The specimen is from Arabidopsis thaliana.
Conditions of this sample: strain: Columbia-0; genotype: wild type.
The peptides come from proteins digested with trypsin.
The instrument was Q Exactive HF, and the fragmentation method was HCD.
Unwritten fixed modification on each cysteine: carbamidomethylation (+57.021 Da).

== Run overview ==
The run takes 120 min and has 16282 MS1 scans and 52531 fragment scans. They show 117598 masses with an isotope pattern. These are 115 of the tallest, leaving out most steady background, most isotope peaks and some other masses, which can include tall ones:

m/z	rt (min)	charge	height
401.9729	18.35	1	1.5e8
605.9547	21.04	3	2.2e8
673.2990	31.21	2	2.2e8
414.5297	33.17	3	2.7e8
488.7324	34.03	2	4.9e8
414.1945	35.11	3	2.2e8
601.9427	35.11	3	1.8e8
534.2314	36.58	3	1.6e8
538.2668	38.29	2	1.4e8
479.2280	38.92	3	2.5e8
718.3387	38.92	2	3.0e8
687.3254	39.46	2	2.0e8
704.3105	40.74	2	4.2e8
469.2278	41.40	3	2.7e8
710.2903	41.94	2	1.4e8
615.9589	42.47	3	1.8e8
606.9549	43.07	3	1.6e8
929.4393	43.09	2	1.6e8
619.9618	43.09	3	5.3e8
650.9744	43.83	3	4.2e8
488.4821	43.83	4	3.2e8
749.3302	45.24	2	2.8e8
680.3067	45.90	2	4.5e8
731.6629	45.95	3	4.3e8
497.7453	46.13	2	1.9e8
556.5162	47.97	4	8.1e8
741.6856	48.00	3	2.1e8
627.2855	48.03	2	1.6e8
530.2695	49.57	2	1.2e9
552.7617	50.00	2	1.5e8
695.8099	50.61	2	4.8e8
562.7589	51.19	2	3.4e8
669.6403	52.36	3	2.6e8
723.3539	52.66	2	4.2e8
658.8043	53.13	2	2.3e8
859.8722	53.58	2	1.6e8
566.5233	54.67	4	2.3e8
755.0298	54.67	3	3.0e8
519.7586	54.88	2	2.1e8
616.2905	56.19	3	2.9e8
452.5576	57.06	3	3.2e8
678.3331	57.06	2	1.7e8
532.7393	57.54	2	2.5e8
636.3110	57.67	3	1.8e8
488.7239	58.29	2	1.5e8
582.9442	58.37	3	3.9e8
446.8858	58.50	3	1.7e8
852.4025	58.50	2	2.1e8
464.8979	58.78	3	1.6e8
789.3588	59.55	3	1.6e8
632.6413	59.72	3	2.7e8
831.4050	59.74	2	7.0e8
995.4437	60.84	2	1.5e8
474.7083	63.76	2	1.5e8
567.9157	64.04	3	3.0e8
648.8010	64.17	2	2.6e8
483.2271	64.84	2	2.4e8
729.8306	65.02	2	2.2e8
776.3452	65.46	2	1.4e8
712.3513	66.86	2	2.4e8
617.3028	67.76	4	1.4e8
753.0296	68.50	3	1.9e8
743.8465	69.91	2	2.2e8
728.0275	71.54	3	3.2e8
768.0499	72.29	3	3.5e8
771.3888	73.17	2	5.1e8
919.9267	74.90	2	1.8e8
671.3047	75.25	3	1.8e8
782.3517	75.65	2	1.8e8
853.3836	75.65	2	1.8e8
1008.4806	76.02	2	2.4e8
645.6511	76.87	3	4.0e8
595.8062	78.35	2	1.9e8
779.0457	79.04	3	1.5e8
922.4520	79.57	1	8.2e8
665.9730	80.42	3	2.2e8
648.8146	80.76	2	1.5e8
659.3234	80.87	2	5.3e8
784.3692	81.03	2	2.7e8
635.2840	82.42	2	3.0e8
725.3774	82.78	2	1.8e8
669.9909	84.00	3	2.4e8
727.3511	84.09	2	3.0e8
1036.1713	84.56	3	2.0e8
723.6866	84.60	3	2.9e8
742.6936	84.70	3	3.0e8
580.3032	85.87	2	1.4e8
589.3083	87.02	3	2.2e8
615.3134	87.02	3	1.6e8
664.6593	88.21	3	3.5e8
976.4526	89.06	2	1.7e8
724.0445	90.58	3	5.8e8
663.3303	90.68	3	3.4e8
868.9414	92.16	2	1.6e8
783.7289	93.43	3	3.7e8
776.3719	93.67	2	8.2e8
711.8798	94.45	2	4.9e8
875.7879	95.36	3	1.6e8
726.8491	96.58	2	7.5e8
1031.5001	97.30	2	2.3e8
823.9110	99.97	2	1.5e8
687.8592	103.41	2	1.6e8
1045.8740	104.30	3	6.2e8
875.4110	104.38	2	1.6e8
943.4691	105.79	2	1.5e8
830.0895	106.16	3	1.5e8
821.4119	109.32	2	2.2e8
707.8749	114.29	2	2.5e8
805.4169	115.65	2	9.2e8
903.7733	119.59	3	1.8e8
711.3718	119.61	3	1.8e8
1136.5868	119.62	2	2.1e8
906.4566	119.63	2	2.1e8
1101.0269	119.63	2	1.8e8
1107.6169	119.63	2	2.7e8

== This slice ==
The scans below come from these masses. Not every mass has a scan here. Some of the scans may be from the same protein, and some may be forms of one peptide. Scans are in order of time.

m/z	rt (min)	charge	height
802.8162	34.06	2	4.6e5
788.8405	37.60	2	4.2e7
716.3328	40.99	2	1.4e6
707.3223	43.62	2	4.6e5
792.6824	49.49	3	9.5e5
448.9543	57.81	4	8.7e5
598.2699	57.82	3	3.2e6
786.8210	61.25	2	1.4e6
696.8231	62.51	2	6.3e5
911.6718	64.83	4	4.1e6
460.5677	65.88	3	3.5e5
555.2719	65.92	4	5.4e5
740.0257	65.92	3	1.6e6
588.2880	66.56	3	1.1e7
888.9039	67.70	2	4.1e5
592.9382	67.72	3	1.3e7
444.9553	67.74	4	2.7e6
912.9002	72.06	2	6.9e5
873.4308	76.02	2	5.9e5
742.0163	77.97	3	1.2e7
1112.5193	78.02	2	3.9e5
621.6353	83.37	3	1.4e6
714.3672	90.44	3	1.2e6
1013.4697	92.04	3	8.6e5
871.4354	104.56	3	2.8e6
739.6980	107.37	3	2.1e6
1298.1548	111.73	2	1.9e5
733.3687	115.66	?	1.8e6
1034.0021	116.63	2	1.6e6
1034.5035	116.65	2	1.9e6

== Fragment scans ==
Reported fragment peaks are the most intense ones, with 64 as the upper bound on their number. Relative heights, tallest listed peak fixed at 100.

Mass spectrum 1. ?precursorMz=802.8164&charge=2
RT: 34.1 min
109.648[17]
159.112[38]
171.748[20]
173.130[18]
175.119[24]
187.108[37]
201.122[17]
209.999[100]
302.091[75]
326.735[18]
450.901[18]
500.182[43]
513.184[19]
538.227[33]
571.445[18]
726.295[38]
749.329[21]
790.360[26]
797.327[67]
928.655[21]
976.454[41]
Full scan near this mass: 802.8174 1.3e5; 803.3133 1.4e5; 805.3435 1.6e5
Best match: ISSEDEM[Oxidation]AGMDM[Oxidation]TR
Confidence in the match: 75%
Could also be: ISSEDEM[Oxidation]AGM[Oxidation]DMTR (prob. 10%)
Localization is not certain.
From: Ammonium transporter 1 member 1 (AMT1-1, P54144)
Explained peaks (first sequence):
ion	m/z
y7	797.327
y6	726.295
y4	538.227
y1	175.119
a2	173.130
b2	201.122

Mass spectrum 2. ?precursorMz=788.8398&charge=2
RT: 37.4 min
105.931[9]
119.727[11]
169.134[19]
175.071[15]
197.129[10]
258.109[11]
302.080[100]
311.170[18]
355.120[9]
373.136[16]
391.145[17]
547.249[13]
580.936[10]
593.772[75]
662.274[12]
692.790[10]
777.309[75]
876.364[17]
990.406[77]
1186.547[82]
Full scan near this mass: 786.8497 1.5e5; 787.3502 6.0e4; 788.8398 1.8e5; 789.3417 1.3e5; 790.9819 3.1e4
Best match: SSTDPVNVDDNEER
Confidence in the match: 99%
Could also be: none found
From: hypothetical protein (At3g58600, A0A384KZ18)
Explained peaks:
ion	m/z
y10	1186.547
y8	990.406
y10^2	593.772
y6	777.309
internal-PV-CO	169.134
internal-PVN	311.170
b4	391.145
y7	876.364
b4-H2O	373.136
b2	175.071
y4	547.249
y5	662.274
b3-H2O	258.109
y12-H2O^2	692.790
internal-PV	197.129

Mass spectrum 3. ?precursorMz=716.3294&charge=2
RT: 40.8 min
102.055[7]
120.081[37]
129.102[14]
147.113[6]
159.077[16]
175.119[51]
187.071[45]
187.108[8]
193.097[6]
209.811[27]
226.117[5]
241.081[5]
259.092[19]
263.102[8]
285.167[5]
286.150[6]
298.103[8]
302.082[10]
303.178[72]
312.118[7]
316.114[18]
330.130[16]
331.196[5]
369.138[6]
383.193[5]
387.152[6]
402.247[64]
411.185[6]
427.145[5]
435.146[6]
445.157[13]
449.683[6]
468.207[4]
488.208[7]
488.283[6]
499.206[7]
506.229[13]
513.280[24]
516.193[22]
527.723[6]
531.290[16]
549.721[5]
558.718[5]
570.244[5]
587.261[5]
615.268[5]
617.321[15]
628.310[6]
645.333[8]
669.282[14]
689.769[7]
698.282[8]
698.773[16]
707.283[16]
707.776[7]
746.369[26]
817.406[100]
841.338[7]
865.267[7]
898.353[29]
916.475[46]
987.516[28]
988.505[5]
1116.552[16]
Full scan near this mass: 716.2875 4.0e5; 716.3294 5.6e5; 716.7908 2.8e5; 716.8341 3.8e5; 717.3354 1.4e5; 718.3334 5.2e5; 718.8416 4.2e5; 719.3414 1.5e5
Best match: GEEEAVAEENGGLK
Confidence in the match: 90%
Could also be: none found
From: Uncharacterized protein (At4g21520, A0A178UVQ2)
Explained peaks:
ion	m/z
y8	817.406
y9	916.475
b2	187.071
y10	987.516
y7	746.369
b5	516.193
b3	316.114
internal-EEA	330.130
a2	159.077
y11	1116.552
y6	617.321
y1-H2O	129.102
b4	445.157
b3-H2O	298.103
Imm-E	102.055
internal-EEA-H2O	312.118
y1	147.113
y5	488.283
b6	615.268
b4-H2O	427.145

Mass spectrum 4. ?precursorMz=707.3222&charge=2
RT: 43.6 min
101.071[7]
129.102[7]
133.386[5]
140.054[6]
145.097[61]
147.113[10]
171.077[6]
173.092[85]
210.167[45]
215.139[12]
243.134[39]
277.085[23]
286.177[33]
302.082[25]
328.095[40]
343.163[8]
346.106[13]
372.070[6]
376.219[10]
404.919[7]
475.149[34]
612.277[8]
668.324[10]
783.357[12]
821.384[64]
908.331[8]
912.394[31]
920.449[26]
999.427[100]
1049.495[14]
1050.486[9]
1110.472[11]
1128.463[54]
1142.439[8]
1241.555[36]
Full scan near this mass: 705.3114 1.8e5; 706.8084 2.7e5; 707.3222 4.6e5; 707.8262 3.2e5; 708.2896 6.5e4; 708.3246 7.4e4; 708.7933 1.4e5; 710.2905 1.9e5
Best match: TALESEDYESAAK
Confidence in the match: 99%
Could also be: none found
From: Conserved oligomeric Golgi complex subunit 4 (COG4, Q8L838)
Explained peaks:
ion	m/z
y9	999.427
b2	173.092
a2	145.097
y10	1128.463
internal-LE	243.134
y11	1241.555
b3	286.177
y8	912.394
internal-LE-CO	215.139
y7	783.357
y6	668.324
y4	376.219
y1	147.113
y11-H2O^2	612.277
y1-H2O	129.102

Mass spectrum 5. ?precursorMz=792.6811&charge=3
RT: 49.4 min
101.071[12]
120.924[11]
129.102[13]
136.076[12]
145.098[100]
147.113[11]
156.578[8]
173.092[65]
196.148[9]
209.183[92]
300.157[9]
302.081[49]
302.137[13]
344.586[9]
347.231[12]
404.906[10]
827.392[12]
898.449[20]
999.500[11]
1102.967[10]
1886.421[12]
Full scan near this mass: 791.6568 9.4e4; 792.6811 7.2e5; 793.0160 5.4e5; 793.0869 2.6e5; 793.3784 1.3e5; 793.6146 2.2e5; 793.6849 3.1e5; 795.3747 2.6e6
Best match: TAEEM[Oxidation]EQHYQNTSSVDYSLK
Confidence in the match: 90%
Could also be: none found
From: hypothetical protein (At3g58600, A0A384KZ18)
Explained peaks:
ion	m/z
a2	145.098
b2	173.092
y8	898.449
y1-H2O	129.102
b3	302.137
Imm-Q	101.071
y3	347.231
Imm-Y	136.076
y1	147.113
y9	999.500

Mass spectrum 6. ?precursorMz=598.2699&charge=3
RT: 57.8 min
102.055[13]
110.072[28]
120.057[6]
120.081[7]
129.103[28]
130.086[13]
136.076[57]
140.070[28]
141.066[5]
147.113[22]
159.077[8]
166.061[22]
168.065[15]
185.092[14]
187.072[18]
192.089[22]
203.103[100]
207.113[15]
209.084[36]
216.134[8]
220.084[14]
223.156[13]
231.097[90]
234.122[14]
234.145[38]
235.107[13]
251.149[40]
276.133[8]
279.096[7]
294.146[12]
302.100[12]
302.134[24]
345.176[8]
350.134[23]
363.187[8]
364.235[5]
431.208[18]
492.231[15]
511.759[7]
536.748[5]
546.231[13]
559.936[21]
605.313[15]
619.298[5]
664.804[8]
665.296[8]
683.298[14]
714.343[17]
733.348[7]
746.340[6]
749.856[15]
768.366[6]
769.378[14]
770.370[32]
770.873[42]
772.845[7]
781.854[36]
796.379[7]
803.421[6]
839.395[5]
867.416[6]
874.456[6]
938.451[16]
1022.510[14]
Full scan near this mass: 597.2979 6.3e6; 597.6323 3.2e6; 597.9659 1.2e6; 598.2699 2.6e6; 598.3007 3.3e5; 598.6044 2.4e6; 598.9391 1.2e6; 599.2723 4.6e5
Best match: TEAYDFQAALHDHM[Oxidation]K
Confidence in the match: 99%
Could also be: none found
From: hypothetical protein (At3g58600, A0A384KZ18)
Explained peaks:
ion	m/z
a2	203.103
b2	231.097
Imm-Y	136.076
y13^2	781.854
y1-H2O	129.103
Imm-H	110.072
b3	302.134
internal-AYD	350.134
y1	147.113
y3	431.208
y12-CH4SO^2	714.343
y8	938.451
y13-CH4SO^2	749.856
internal-AY-CO	207.113
y5	683.298
y1-NH3	130.086
Imm-E	102.055
y4	546.231
internal-AY	235.107
y2	294.146
y11^2	664.804
internal-FQ	276.133
y6	796.379
y13-H2O^2	772.845
internal-YD	279.096
Imm-F	120.081
y8-CH4SO	874.456
y12^2	746.340
y7	867.416
y5-CH4SO	619.298
Further peaks fit a co-eluting peptide: LHLRDEAGEYLEESK/3 at m/z 596.96, with y2 234.145, b2 251.149, y3 363.187, b3 364.235, y4 492.231, y5 605.313

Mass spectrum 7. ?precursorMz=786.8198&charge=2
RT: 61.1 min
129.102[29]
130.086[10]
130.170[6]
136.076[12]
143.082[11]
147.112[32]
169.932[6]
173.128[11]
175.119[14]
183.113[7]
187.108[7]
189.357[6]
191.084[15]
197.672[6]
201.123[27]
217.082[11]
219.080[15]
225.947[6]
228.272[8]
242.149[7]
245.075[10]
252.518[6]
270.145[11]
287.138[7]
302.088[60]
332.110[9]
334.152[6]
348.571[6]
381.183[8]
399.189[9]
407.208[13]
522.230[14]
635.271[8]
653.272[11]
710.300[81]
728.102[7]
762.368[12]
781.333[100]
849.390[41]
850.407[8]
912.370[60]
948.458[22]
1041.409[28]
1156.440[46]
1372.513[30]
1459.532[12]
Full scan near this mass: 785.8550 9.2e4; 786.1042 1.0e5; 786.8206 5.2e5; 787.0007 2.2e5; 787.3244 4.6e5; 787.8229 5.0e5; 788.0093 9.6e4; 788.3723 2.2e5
Best match: ISSEDEMAGMDMTR
Confidence in the match: 99%
Could also be: none found
From: Ammonium transporter 1 member 1 (AMT1-1, P54144)
Explained peaks:
ion	m/z
y7	781.333
y6	710.300
y8	912.370
y10	1156.440
y12	1372.513
y9	1041.409
b2	201.123
y4	522.230
y1	175.119
y3	407.208
y13	1459.532
a2	173.128
b3-H2O	270.145
y5	653.272
internal-SE	217.082
internal-ED	245.075
b4-H2O	399.189
internal-SED	332.110
y5-H2O	635.271
b2-H2O	183.113

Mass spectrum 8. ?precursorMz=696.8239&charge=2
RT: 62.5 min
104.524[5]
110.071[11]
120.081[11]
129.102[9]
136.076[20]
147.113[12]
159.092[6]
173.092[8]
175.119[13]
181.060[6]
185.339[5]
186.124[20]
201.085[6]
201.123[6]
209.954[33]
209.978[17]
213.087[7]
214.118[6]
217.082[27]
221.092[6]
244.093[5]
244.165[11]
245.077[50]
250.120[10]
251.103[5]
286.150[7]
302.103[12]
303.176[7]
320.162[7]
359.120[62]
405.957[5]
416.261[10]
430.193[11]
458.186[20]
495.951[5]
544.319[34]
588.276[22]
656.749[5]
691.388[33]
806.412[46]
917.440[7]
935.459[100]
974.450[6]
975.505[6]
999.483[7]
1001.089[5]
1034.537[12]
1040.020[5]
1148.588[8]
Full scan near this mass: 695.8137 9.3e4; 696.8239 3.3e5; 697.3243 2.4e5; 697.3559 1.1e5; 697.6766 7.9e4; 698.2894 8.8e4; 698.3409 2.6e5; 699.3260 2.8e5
Best match: DENVEDFGAIQR
Confidence in the match: 99%
Could also be: none found
From: Protein ACCUMULATION AND REPLICATION OF CHLOROPLASTS 3, chloroplastic (ARC3, Q6F6B5)
Explained peaks:
ion	m/z
y8	935.459
b3	359.120
b2	245.077
y7	806.412
y5	544.319
y6	691.388
a2	217.082
internal-NV-CO	186.124
b4	458.186
y1	175.119
y9	1034.537
Imm-F	120.081
a4	430.193
y3	416.261
y2	303.176
y8-H2O	917.440
y2-NH3	286.150
internal-NV	214.118
internal-EN	244.093

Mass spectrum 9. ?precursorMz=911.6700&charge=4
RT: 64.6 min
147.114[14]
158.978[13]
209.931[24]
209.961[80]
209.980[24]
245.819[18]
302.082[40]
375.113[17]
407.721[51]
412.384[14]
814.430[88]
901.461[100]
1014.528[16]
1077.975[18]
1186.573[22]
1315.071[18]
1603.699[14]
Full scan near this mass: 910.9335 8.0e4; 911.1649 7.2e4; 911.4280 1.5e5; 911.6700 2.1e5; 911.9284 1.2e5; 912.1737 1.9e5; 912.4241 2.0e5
Best match: GFSDSGEKKEETDSNGIGSTAGVDSGDISPVDDIQK isolated at M+2
Confidence in the match: 50%
Could also be: GFSDSGEKKEETDSN[Deamidated]GIGSTAGVDSGDISPVDDIQK isolated at M+1 (prob. 10%)
The extra dalton could be deamidation or an isotope peak.
From: Protein MODIFIER OF SNC1 11 (MOS11, Q9LZ08), if the peptide is right
Explained peaks (first sequence):
ion	m/z
y8	901.461
y7	814.430
y7^2	407.721
y11	1186.573
b22^2	1077.975
internal-DSGD	375.113
y9	1014.528
y1	147.114

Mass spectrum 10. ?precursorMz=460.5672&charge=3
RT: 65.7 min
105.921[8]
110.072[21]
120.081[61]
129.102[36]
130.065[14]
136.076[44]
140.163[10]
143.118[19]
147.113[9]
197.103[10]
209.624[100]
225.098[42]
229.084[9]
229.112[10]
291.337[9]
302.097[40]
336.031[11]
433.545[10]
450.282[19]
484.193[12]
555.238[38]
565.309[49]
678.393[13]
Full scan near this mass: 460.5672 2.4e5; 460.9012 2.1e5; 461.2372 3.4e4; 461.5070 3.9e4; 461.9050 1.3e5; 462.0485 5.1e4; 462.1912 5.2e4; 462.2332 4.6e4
Best match: SHMQAFIDKFR
Confidence in the match: 99%
Could also be: none found
From: ABC transporter F family member 3 (ABCF3, Q8H0V6)
Explained peaks:
ion	m/z
Imm-F	120.081
y4	565.309
b2	225.098
b5	555.238
Imm-H	110.072
y3	450.282
y5	678.393
b4	484.193
a2	197.103

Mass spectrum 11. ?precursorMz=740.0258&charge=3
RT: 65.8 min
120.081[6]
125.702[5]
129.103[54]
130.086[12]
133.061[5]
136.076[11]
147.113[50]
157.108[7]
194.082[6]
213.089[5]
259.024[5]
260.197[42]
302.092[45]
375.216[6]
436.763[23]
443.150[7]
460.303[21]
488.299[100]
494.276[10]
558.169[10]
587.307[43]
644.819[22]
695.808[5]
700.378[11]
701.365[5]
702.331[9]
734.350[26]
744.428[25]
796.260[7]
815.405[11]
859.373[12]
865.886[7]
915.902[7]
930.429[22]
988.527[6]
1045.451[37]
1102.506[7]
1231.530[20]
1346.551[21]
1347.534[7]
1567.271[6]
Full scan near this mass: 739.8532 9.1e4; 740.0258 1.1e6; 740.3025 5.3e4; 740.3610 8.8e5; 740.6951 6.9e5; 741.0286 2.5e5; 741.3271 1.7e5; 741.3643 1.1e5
Best match: RFAIPDDDDGEDKNELQLK
Confidence in the match: 99%
Could also be: none found
From: Uncharacterized protein (At4g21520, A0A178UVQ2)
Explained peaks:
ion	m/z
b4	488.299
y1-H2O	129.103
y1	147.113
y10^2	587.307
y2	260.197
b9	1045.451
p-NH3^3	734.350
y6	744.428
y7^2	436.763
y11^2	644.819
b8	930.429
b12	1346.551
a4	460.303
b11	1231.530
b15^2	859.373
y1-NH3	130.086
b6	700.378
b7	815.405
y8^2	494.276
internal-PDDDD	558.169
y12^2	702.331
y15^2	865.886
b16^2	915.902
Imm-F	120.081
b3	375.216
internal-PD	213.089

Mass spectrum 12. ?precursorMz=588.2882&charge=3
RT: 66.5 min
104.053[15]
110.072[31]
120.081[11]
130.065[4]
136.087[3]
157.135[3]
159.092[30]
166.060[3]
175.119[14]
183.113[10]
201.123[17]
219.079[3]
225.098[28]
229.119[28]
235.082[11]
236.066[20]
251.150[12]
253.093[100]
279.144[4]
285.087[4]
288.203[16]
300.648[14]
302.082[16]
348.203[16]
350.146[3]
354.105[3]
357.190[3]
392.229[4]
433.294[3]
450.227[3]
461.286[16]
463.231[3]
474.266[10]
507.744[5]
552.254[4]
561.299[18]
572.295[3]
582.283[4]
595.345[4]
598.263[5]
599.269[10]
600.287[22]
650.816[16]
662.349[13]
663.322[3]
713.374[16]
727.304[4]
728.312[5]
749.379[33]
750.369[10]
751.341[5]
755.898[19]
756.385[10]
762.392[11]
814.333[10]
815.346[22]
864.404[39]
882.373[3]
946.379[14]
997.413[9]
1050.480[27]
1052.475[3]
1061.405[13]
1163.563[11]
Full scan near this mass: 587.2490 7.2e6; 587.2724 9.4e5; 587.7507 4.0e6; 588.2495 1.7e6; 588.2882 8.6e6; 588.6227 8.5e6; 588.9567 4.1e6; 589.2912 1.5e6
Best match: DHPIHLWDSTSGELR
Confidence in the match: 65%
Could also be: DHPLHLWDSTSGELR (prob. 35%)
I/L variants: identical fragment masses.
From: Uncharacterized protein (At4g21520, A0A178UVQ2)
Explained peaks (first sequence):
ion	m/z
b2	253.093
y8	864.404
y7	749.379
Imm-H	110.072
Imm-W	159.092
a2	225.098
y9	1050.480
b5	600.287
y5	561.299
internal-HPI	348.203
b6	713.374
y11^2	650.816
internal-PIHL	461.286
y2	288.203
b5^2	300.648
y1	175.119
y6	662.349
internal-IH	251.150
b2-H2O	235.082
internal-PIHLWD	762.392
y10	1163.563
y4	474.266
b8^2	507.744
y10^2	582.283
internal-HLWD	552.254
b4	463.231
b3	350.146
b6^2	357.190
b7^2	450.227
a5	572.295

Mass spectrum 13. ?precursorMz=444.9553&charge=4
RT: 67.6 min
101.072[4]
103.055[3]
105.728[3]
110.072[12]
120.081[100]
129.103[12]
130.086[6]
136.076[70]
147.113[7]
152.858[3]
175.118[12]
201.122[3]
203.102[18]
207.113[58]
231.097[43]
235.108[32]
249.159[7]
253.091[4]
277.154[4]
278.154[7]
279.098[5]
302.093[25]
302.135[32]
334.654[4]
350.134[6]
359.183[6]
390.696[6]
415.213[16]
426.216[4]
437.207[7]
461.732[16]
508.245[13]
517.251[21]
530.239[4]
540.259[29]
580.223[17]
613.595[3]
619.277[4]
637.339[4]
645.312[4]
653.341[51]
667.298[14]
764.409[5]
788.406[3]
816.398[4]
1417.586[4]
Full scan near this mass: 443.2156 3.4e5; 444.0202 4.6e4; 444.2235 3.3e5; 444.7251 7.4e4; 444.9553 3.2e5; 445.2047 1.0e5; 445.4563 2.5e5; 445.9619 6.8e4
Against scan 6, the neutral mass is about 16.00 Da lighter. Recurring here: that scan's b2, b3 and y1. Moved by the same mass: scan 6's y2 to 278.154, y3 to 415.213, y4 to 530.239, y5 to 667.298.
Best match: TEAYDFQAALHDHMK
Confidence in the match: 99%
Could also be: none found
From: hypothetical protein (At3g58600, A0A384KZ18)
Explained peaks:
ion	m/z
Imm-F	120.081
Imm-Y	136.076
internal-AY-CO	207.113
b2	231.097
internal-AY	235.108
b3	302.135
y9-NH3^2	517.251
a2	203.102
b5	580.223
y8^2	461.732
y3	415.213
y5	667.298
Imm-H	110.072
y1-H2O	129.103
y2	278.154
y1	147.113
y6^2	390.696
y1-NH3	130.086
internal-AYD	350.134
internal-YD	279.098
y4	530.239
Imm-Q	101.072
y7^2	426.216
internal-HD	253.091

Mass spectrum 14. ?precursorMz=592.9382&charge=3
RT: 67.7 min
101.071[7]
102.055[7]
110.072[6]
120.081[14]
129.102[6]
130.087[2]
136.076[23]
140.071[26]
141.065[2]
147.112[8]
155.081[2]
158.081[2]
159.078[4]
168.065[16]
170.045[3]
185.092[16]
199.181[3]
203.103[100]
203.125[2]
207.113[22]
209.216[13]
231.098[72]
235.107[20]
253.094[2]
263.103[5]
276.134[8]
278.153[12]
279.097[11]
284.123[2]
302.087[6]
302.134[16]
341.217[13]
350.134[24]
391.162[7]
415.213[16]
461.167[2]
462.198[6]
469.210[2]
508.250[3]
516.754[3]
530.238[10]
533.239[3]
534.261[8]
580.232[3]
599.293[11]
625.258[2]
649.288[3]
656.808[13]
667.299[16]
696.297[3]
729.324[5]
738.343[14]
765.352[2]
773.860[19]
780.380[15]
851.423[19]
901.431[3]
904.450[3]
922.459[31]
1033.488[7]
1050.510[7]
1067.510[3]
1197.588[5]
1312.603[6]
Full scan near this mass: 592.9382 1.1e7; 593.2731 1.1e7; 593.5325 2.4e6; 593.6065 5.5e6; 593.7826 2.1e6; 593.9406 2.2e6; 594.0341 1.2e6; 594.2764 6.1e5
Same neutral mass as scan 13, at another charge and at about the same time. The peaks in common include scan 13's b2, b3, b5, y1, y2, y3, y4 and y5.
Best match: TEAYDFQAALHDHMK
Confidence in the match: 99%
Could also be: none found
From: hypothetical protein (At3g58600, A0A384KZ18)
Explained peaks:
ion	m/z
a2	203.103
b2	231.098
y8	922.459
internal-AYD	350.134
Imm-Y	136.076
internal-AY-CO	207.113
internal-AY	235.107
y13^2	773.860
y7	851.423
y3	415.213
y5	667.299
b3	302.134
y6	780.380
Imm-F	120.081
y12^2	738.343
y11^2	656.808
y2	278.153
y10^2	599.293
internal-YD	279.097
y4	530.238
internal-FQ	276.134
y1	147.112
internal-DFQ	391.162
Imm-Q	101.071
y9	1050.510
Imm-E	102.055
y9-NH3	1033.488
y11	1312.603
Imm-H	110.072
internal-DFQA	462.198
y1-H2O	129.102
y10	1197.588
internal-DF	263.103
y12-H2O^2	729.324
y8-H2O	904.450
y9-H2O^2	516.754
y5-H2O	649.288
b5	580.232
b3-H2O	284.123
y1-NH3	130.087
internal-HD	253.094
y13-NH3^2	765.352

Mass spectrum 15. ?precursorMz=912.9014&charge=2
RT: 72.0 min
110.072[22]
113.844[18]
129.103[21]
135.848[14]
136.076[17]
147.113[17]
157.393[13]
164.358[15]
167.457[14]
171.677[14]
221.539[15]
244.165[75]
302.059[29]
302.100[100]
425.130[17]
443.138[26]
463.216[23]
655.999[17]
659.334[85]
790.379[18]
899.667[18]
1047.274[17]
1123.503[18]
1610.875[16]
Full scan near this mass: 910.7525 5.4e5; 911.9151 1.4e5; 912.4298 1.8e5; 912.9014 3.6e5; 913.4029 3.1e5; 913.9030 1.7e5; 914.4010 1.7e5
Best match: EEDSIQGEFMPVGSDGK
Confidence in the match: 90%
Could also be: none found
From: T1B9.16 protein (T1B9.16, Q9SFU8)
Explained peaks:
ion	m/z
y7	659.334
b4-H2O	443.138
y5	463.216
y1-H2O	129.103
y11	1123.503
y8	790.379
y1	147.113

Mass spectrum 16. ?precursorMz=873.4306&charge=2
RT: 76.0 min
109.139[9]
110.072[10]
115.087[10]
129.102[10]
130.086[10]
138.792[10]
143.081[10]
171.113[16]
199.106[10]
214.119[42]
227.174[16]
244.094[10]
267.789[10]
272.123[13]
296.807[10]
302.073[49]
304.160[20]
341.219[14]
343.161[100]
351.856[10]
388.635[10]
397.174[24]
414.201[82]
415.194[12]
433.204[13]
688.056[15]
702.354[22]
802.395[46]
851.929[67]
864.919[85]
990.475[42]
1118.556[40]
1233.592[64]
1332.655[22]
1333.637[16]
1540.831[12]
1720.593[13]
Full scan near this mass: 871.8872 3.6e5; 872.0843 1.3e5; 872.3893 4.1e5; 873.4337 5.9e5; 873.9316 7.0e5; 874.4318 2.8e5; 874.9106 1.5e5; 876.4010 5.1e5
Best match: [Carbamyl]-VAEAVDKDELTVEER
Confidence in the match: 85%
Could also be: none found
From: 14-3-3-like protein GF14 phi (GRF4, P46077)
Explained peaks:
ion	m/z
b3	343.161
p-NH3^2	864.919
b4	414.201
y10	1233.592
y14^2	802.395
y8	990.475
b2	214.119
y9	1118.556
y11	1332.655
y12^2	702.354
y2	304.160
internal-AV	171.113
internal-AEA	272.123
y3	433.204
y3-H2O	415.194
b1	143.081
a1	115.087

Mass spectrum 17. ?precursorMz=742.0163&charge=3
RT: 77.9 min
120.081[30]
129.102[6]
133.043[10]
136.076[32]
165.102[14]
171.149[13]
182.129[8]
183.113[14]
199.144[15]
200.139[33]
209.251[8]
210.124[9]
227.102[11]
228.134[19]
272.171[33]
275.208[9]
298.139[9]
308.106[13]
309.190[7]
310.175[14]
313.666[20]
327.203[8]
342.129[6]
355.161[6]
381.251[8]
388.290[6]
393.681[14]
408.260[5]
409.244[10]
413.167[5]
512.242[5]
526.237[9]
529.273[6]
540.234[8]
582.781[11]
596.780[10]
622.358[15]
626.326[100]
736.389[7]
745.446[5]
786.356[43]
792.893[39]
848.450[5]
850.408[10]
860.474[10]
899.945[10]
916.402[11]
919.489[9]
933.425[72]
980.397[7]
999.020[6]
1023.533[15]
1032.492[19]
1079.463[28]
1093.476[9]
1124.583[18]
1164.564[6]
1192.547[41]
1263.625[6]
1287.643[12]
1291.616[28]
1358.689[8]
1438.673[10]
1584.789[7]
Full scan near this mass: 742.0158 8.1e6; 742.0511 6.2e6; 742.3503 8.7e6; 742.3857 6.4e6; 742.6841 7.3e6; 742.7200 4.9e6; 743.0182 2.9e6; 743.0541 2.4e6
Best match: VSDDVRDEYLVFCPQEPR
Confidence in the match: 90%
Could also be: none found
From: Oleoyl-acyl carrier protein thioesterase 1, chloroplastic (FATA, Q42561)
Explained peaks:
ion	m/z
y5	626.326
y7	933.425
y6	786.356
b10	1192.547
y2	272.171
Imm-Y	136.076
Imm-F	120.081
b11	1291.616
b9	1079.463
y5^2	313.666
y8	1032.492
y6^2	393.681
internal-FC	308.106
internal-EP	227.102
b8	916.402
b10^2	596.780
b12	1438.673
Imm-C(cam)	133.043
b9^2	540.234
y4	529.273
a11	1263.625
internal-PQE	355.161
y4-NH3	512.242
Further peaks fit a co-eluting peptide: QVVVVDPEAYTYDEEVIKK/3 at m/z 742.05, with b2 228.134, y2 275.208, b3 327.203, y3 388.290, y6 745.446, y7 860.474, y8 1023.533, y9 1124.583, y10 1287.643, y11 1358.689, y13 1584.789

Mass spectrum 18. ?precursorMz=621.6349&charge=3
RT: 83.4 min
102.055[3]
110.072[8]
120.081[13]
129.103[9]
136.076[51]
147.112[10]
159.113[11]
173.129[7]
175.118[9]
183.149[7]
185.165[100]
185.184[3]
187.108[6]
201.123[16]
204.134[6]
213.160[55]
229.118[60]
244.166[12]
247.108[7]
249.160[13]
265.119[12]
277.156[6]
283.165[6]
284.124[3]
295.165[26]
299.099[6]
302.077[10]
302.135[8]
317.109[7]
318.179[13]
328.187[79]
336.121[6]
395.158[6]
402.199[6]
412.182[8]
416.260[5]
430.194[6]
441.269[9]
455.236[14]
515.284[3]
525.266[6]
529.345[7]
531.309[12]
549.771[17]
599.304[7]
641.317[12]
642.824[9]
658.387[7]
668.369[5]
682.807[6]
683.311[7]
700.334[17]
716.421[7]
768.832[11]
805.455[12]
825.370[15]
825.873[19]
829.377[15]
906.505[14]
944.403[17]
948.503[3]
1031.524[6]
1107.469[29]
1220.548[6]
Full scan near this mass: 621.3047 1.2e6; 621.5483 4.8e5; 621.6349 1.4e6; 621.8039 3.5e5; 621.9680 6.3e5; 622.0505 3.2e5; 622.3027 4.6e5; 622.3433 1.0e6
Best match: LVLGDGSIYDGMWHNGK isolated at M+1
Confidence in the match: 99%
Could also be: none found
From: Protein ACCUMULATION AND REPLICATION OF CHLOROPLASTS 3, chloroplastic (ARC3, Q6F6B5)
Explained peaks:
ion	m/z
a2	185.165
b2	213.160
Imm-Y	136.076
y9	1107.469
y15^2 iso1	825.873
y8	944.403
internal-SI	201.123
y7	829.377
y15^2	825.370
y4	455.236
y3	318.179
internal-IY-CO	249.160
y5	641.317
y14^2	768.832
y1	147.112
y1-H2O	129.103
Imm-H	110.072
internal-GDGS	317.109
y12^2 iso1	683.311
internal-SI-CO	173.129
y10	1220.548
internal-IY	277.156
y2-NH3	187.108
y12^2	682.807
internal-YDG	336.121
y2	204.134

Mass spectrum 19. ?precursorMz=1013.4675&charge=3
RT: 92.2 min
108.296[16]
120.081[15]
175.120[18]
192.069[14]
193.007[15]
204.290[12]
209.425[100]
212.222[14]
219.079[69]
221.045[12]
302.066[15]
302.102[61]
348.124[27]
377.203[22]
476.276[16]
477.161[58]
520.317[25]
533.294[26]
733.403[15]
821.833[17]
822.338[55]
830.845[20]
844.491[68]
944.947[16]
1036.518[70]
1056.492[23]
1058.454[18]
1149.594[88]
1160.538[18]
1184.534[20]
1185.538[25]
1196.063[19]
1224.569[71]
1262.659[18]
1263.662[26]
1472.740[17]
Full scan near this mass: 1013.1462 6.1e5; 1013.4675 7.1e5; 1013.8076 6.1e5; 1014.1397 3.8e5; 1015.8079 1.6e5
Best match: M[Oxidation]AEELGATCATEVDASVTHVVAMDVGTEK isolated at M+1
Confidence in the match: 90%
Could also be: none found
From: RNA polymerase II C-terminal domain phosphatase-like 4 (CPL4, Q00IB6)
Explained peaks:
ion	m/z
y24^2	1224.569
b2	219.079
b4	477.161
b3	348.124
y5	533.294
y3	377.203
y23^2	1196.063
y22^2	1160.538
y14	1472.740

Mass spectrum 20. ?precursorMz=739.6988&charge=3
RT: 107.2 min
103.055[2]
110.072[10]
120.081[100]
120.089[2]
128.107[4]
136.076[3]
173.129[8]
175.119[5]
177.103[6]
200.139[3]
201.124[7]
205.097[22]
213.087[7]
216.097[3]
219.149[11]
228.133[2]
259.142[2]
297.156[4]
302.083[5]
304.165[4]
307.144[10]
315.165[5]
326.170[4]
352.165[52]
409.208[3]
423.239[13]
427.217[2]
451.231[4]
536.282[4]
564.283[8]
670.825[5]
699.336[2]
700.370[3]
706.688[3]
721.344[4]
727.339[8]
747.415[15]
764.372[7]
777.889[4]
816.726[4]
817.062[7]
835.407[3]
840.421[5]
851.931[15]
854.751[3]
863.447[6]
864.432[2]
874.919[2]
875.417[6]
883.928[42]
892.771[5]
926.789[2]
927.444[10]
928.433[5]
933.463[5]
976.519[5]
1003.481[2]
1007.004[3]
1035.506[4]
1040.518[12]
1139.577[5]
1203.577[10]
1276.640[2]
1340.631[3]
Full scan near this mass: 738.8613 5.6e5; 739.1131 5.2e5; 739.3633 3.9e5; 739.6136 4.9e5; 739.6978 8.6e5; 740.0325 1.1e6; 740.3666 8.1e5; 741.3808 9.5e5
Best match: FGFVPDLTHYLYTNNM[Oxidation]LR
Confidence in the match: 99%
Could also be: none found
From: Clathrin heavy chain 1 (CHC1, Q0WNJ6)
Explained peaks:
ion	m/z
Imm-F	120.081
b3	352.165
y14^2	883.928
b2	205.097
y14-CH4SO^2	851.931
a4	423.239
y8	1040.518
y7	927.444
Imm-H	110.072
y9	1203.577
internal-PDLTHY	727.339
y6	764.372
internal-PD	213.087
a2	177.103
y14-NH3^2	875.417
y1	175.119
y10^2	670.825
y15^2	933.463
y8-CH4SO	976.519
y9-CH4SO	1139.577
b4	451.231
internal-PDL	326.170
b13^2	777.889
y17^2	1035.506
y11^2	721.344
internal-GFV	304.165
y10	1340.631
Imm-Y	136.076
y13^2	835.407
internal-TN	216.097
y6-CH4SO	700.370
y16^2	1007.004
y14-H2O^2	874.919
internal-PDLT	427.217
y10-CH4SO	1276.640

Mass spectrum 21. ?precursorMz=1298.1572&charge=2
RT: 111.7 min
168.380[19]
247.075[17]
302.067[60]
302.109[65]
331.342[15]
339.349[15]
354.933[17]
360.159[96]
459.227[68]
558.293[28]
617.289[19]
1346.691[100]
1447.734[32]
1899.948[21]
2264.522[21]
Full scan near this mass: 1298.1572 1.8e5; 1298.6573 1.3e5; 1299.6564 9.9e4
Best match: DMIVVGESGLFTPDDIAYVQAAGVK
Confidence in the match: 90%
Could also be: none found
From: Indole-3-glycerol phosphate synthase, chloroplastic (IGPS, P49572)
Explained peaks:
ion	m/z
b13	1346.691
b3	360.159
b4	459.227
y14	1447.734
b5	558.293
b2	247.075

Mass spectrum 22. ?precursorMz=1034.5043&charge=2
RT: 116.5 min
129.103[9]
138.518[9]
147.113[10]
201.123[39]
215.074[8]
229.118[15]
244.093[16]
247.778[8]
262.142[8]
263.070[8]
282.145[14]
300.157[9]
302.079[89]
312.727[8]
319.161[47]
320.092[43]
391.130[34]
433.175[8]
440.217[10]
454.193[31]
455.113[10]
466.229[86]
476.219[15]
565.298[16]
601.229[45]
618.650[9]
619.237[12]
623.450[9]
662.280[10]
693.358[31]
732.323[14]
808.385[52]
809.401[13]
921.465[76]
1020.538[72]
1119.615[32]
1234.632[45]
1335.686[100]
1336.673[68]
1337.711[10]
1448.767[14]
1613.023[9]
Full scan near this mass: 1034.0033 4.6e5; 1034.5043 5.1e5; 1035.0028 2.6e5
Best match: EVAGDM[Oxidation]ITDVVLDQVFGDK isolated at M+1
Confidence in the match: 99%
Could also be: none found
From: hypothetical protein (AT9943_LOCUS16536, A0A7G2F559)
Explained peaks:
ion	m/z
y12	1335.686
y4	466.229
y8	921.465
y9	1020.538
y7	808.385
y3	319.161
y11	1234.632
b6-H2O	601.229
internal-GDM[Oxidation]	320.092
a2	201.123
internal-AGDM[Oxidation]	391.130
y10	1119.615
b5-H2O	454.193
y6	693.358
internal-DQ	244.093
y5	565.298
b2	229.118
y13	1448.767
b3-H2O	282.145
b7	732.323
b6	619.237
y1	147.113
y1-H2O	129.103
b3	300.157
internal-GDM[Oxidation]I	433.175
y2	262.142
internal-DM[Oxidation]	263.070

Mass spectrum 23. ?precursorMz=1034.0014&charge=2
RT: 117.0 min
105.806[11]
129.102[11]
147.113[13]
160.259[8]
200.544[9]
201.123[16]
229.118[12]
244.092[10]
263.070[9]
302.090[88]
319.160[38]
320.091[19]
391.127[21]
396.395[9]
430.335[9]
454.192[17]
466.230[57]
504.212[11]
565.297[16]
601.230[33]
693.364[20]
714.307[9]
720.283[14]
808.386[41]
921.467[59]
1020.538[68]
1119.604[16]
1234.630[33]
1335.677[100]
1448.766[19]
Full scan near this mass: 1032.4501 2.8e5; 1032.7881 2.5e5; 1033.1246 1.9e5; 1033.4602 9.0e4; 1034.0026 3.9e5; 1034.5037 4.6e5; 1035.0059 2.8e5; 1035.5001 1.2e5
Best match: EVAGDM[Oxidation]ITDVVLDQVFGDK
Confidence in the match: 99%
Could also be: none found
From: hypothetical protein (AT9943_LOCUS16536, A0A7G2F559)
Explained peaks:
ion	m/z
y12	1335.677
y9	1020.538
y8	921.467
y4	466.230
y7	808.386
y3	319.160
y11	1234.630
b6-H2O	601.230
internal-AGDM[Oxidation]	391.127
y13	1448.766
internal-GDM[Oxidation]	320.091
b5-H2O	454.192
y5	565.297
a2	201.123
y10	1119.604
y1	147.113
b2	229.118
y1-H2O	129.102
internal-DQ	244.092
internal-DM[Oxidation]	263.070
b7-H2O	714.307

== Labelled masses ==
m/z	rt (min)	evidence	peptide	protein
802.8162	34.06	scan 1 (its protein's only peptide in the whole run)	ISSEDEM[Oxidation]AGMDM[Oxidation]TR (site uncertain)	AMT1-1 (rests on one peptide)
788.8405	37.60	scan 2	SSTDPVNVDDNEER	hypothetical protein (A0A384KZ18)
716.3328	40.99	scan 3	GEEEAVAEENGGLK	Uncharacterized protein (A0A178UVQ2)
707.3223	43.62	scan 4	TALESEDYESAAK	COG4
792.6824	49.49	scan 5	TAEEM[Oxidation]EQHYQNTSSVDYSLK	hypothetical protein (A0A384KZ18)
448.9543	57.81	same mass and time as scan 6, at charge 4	TEAYDFQAALHDHM[Oxidation]K	hypothetical protein (A0A384KZ18)
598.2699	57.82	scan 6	TEAYDFQAALHDHM[Oxidation]K	hypothetical protein (A0A384KZ18)
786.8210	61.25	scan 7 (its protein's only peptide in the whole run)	ISSEDEMAGMDMTR	AMT1-1 (rests on one peptide)
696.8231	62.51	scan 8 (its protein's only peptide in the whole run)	DENVEDFGAIQR	ARC3 (rests on one peptide)
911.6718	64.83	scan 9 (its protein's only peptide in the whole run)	GFSDSGEKKEETDSNGIGSTAGVDSGDISPVDDIQK isolated at M+2 (uncertain)	MOS11, if the peptide is right (rests on one peptide)
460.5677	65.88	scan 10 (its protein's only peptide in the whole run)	SHMQAFIDKFR	ABCF3 (rests on one peptide)
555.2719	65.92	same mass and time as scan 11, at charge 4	RFAIPDDDDGEDKNELQLK	Uncharacterized protein (A0A178UVQ2)
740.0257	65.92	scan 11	RFAIPDDDDGEDKNELQLK	Uncharacterized protein (A0A178UVQ2)
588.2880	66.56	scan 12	DHPIHLWDSTSGELR (I or L uncertain)	Uncharacterized protein (A0A178UVQ2)
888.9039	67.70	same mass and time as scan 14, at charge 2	TEAYDFQAALHDHMK	hypothetical protein (A0A384KZ18)
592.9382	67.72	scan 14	TEAYDFQAALHDHMK	hypothetical protein (A0A384KZ18)
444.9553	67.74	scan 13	TEAYDFQAALHDHMK	hypothetical protein (A0A384KZ18)
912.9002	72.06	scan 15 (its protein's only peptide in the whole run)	EEDSIQGEFMPVGSDGK	T1B9.16 (rests on one peptide)
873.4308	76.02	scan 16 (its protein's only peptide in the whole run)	[Carbamyl]-VAEAVDKDELTVEER	GRF4 (rests on one peptide)
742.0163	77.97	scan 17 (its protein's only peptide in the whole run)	VSDDVRDEYLVFCPQEPR	FATA (rests on one peptide)
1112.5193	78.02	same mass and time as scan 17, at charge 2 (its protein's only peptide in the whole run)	VSDDVRDEYLVFCPQEPR	FATA (rests on one peptide)
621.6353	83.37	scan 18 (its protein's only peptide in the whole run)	LVLGDGSIYDGMWHNGK isolated at M+1	ARC3 (rests on one peptide)
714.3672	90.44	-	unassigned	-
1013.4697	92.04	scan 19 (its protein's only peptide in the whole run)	M[Oxidation]AEELGATCATEVDASVTHVVAMDVGTEK isolated at M+1	CPL4 (rests on one peptide)
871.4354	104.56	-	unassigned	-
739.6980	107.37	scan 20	FGFVPDLTHYLYTNNM[Oxidation]LR	CHC1
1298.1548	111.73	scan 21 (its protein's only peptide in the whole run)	DMIVVGESGLFTPDDIAYVQAAGVK	IGPS (rests on one peptide)
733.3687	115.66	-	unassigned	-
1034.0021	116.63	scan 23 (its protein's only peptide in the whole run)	EVAGDM[Oxidation]ITDVVLDQVFGDK	hypothetical protein (A0A7G2F559) (rests on one peptide)
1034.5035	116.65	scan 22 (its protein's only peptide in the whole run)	EVAGDM[Oxidation]ITDVVLDQVFGDK isolated at M+1	hypothetical protein (A0A7G2F559) (rests on one peptide)

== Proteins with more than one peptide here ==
- Scans 2, 5, 6, 13 and 14: 3 peptides of hypothetical protein (At3g58600, A0A384KZ18). These scans cover residues 16-29, 142-156 and 163-182 of its 302 residues.
- Scans 3, 11 and 12: 3 peptides of Uncharacterized protein (At4g21520, A0A178UVQ2). These scans cover residues 2-15, 137-151 and 367-385 of its 425 residues.
- Scans 8 and 18: 2 peptides of Protein ACCUMULATION AND REPLICATION OF CHLOROPLASTS 3, chloroplastic (ARC3, Q6F6B5). These scans cover residues 468-479 and 622-638 of its 741 residues.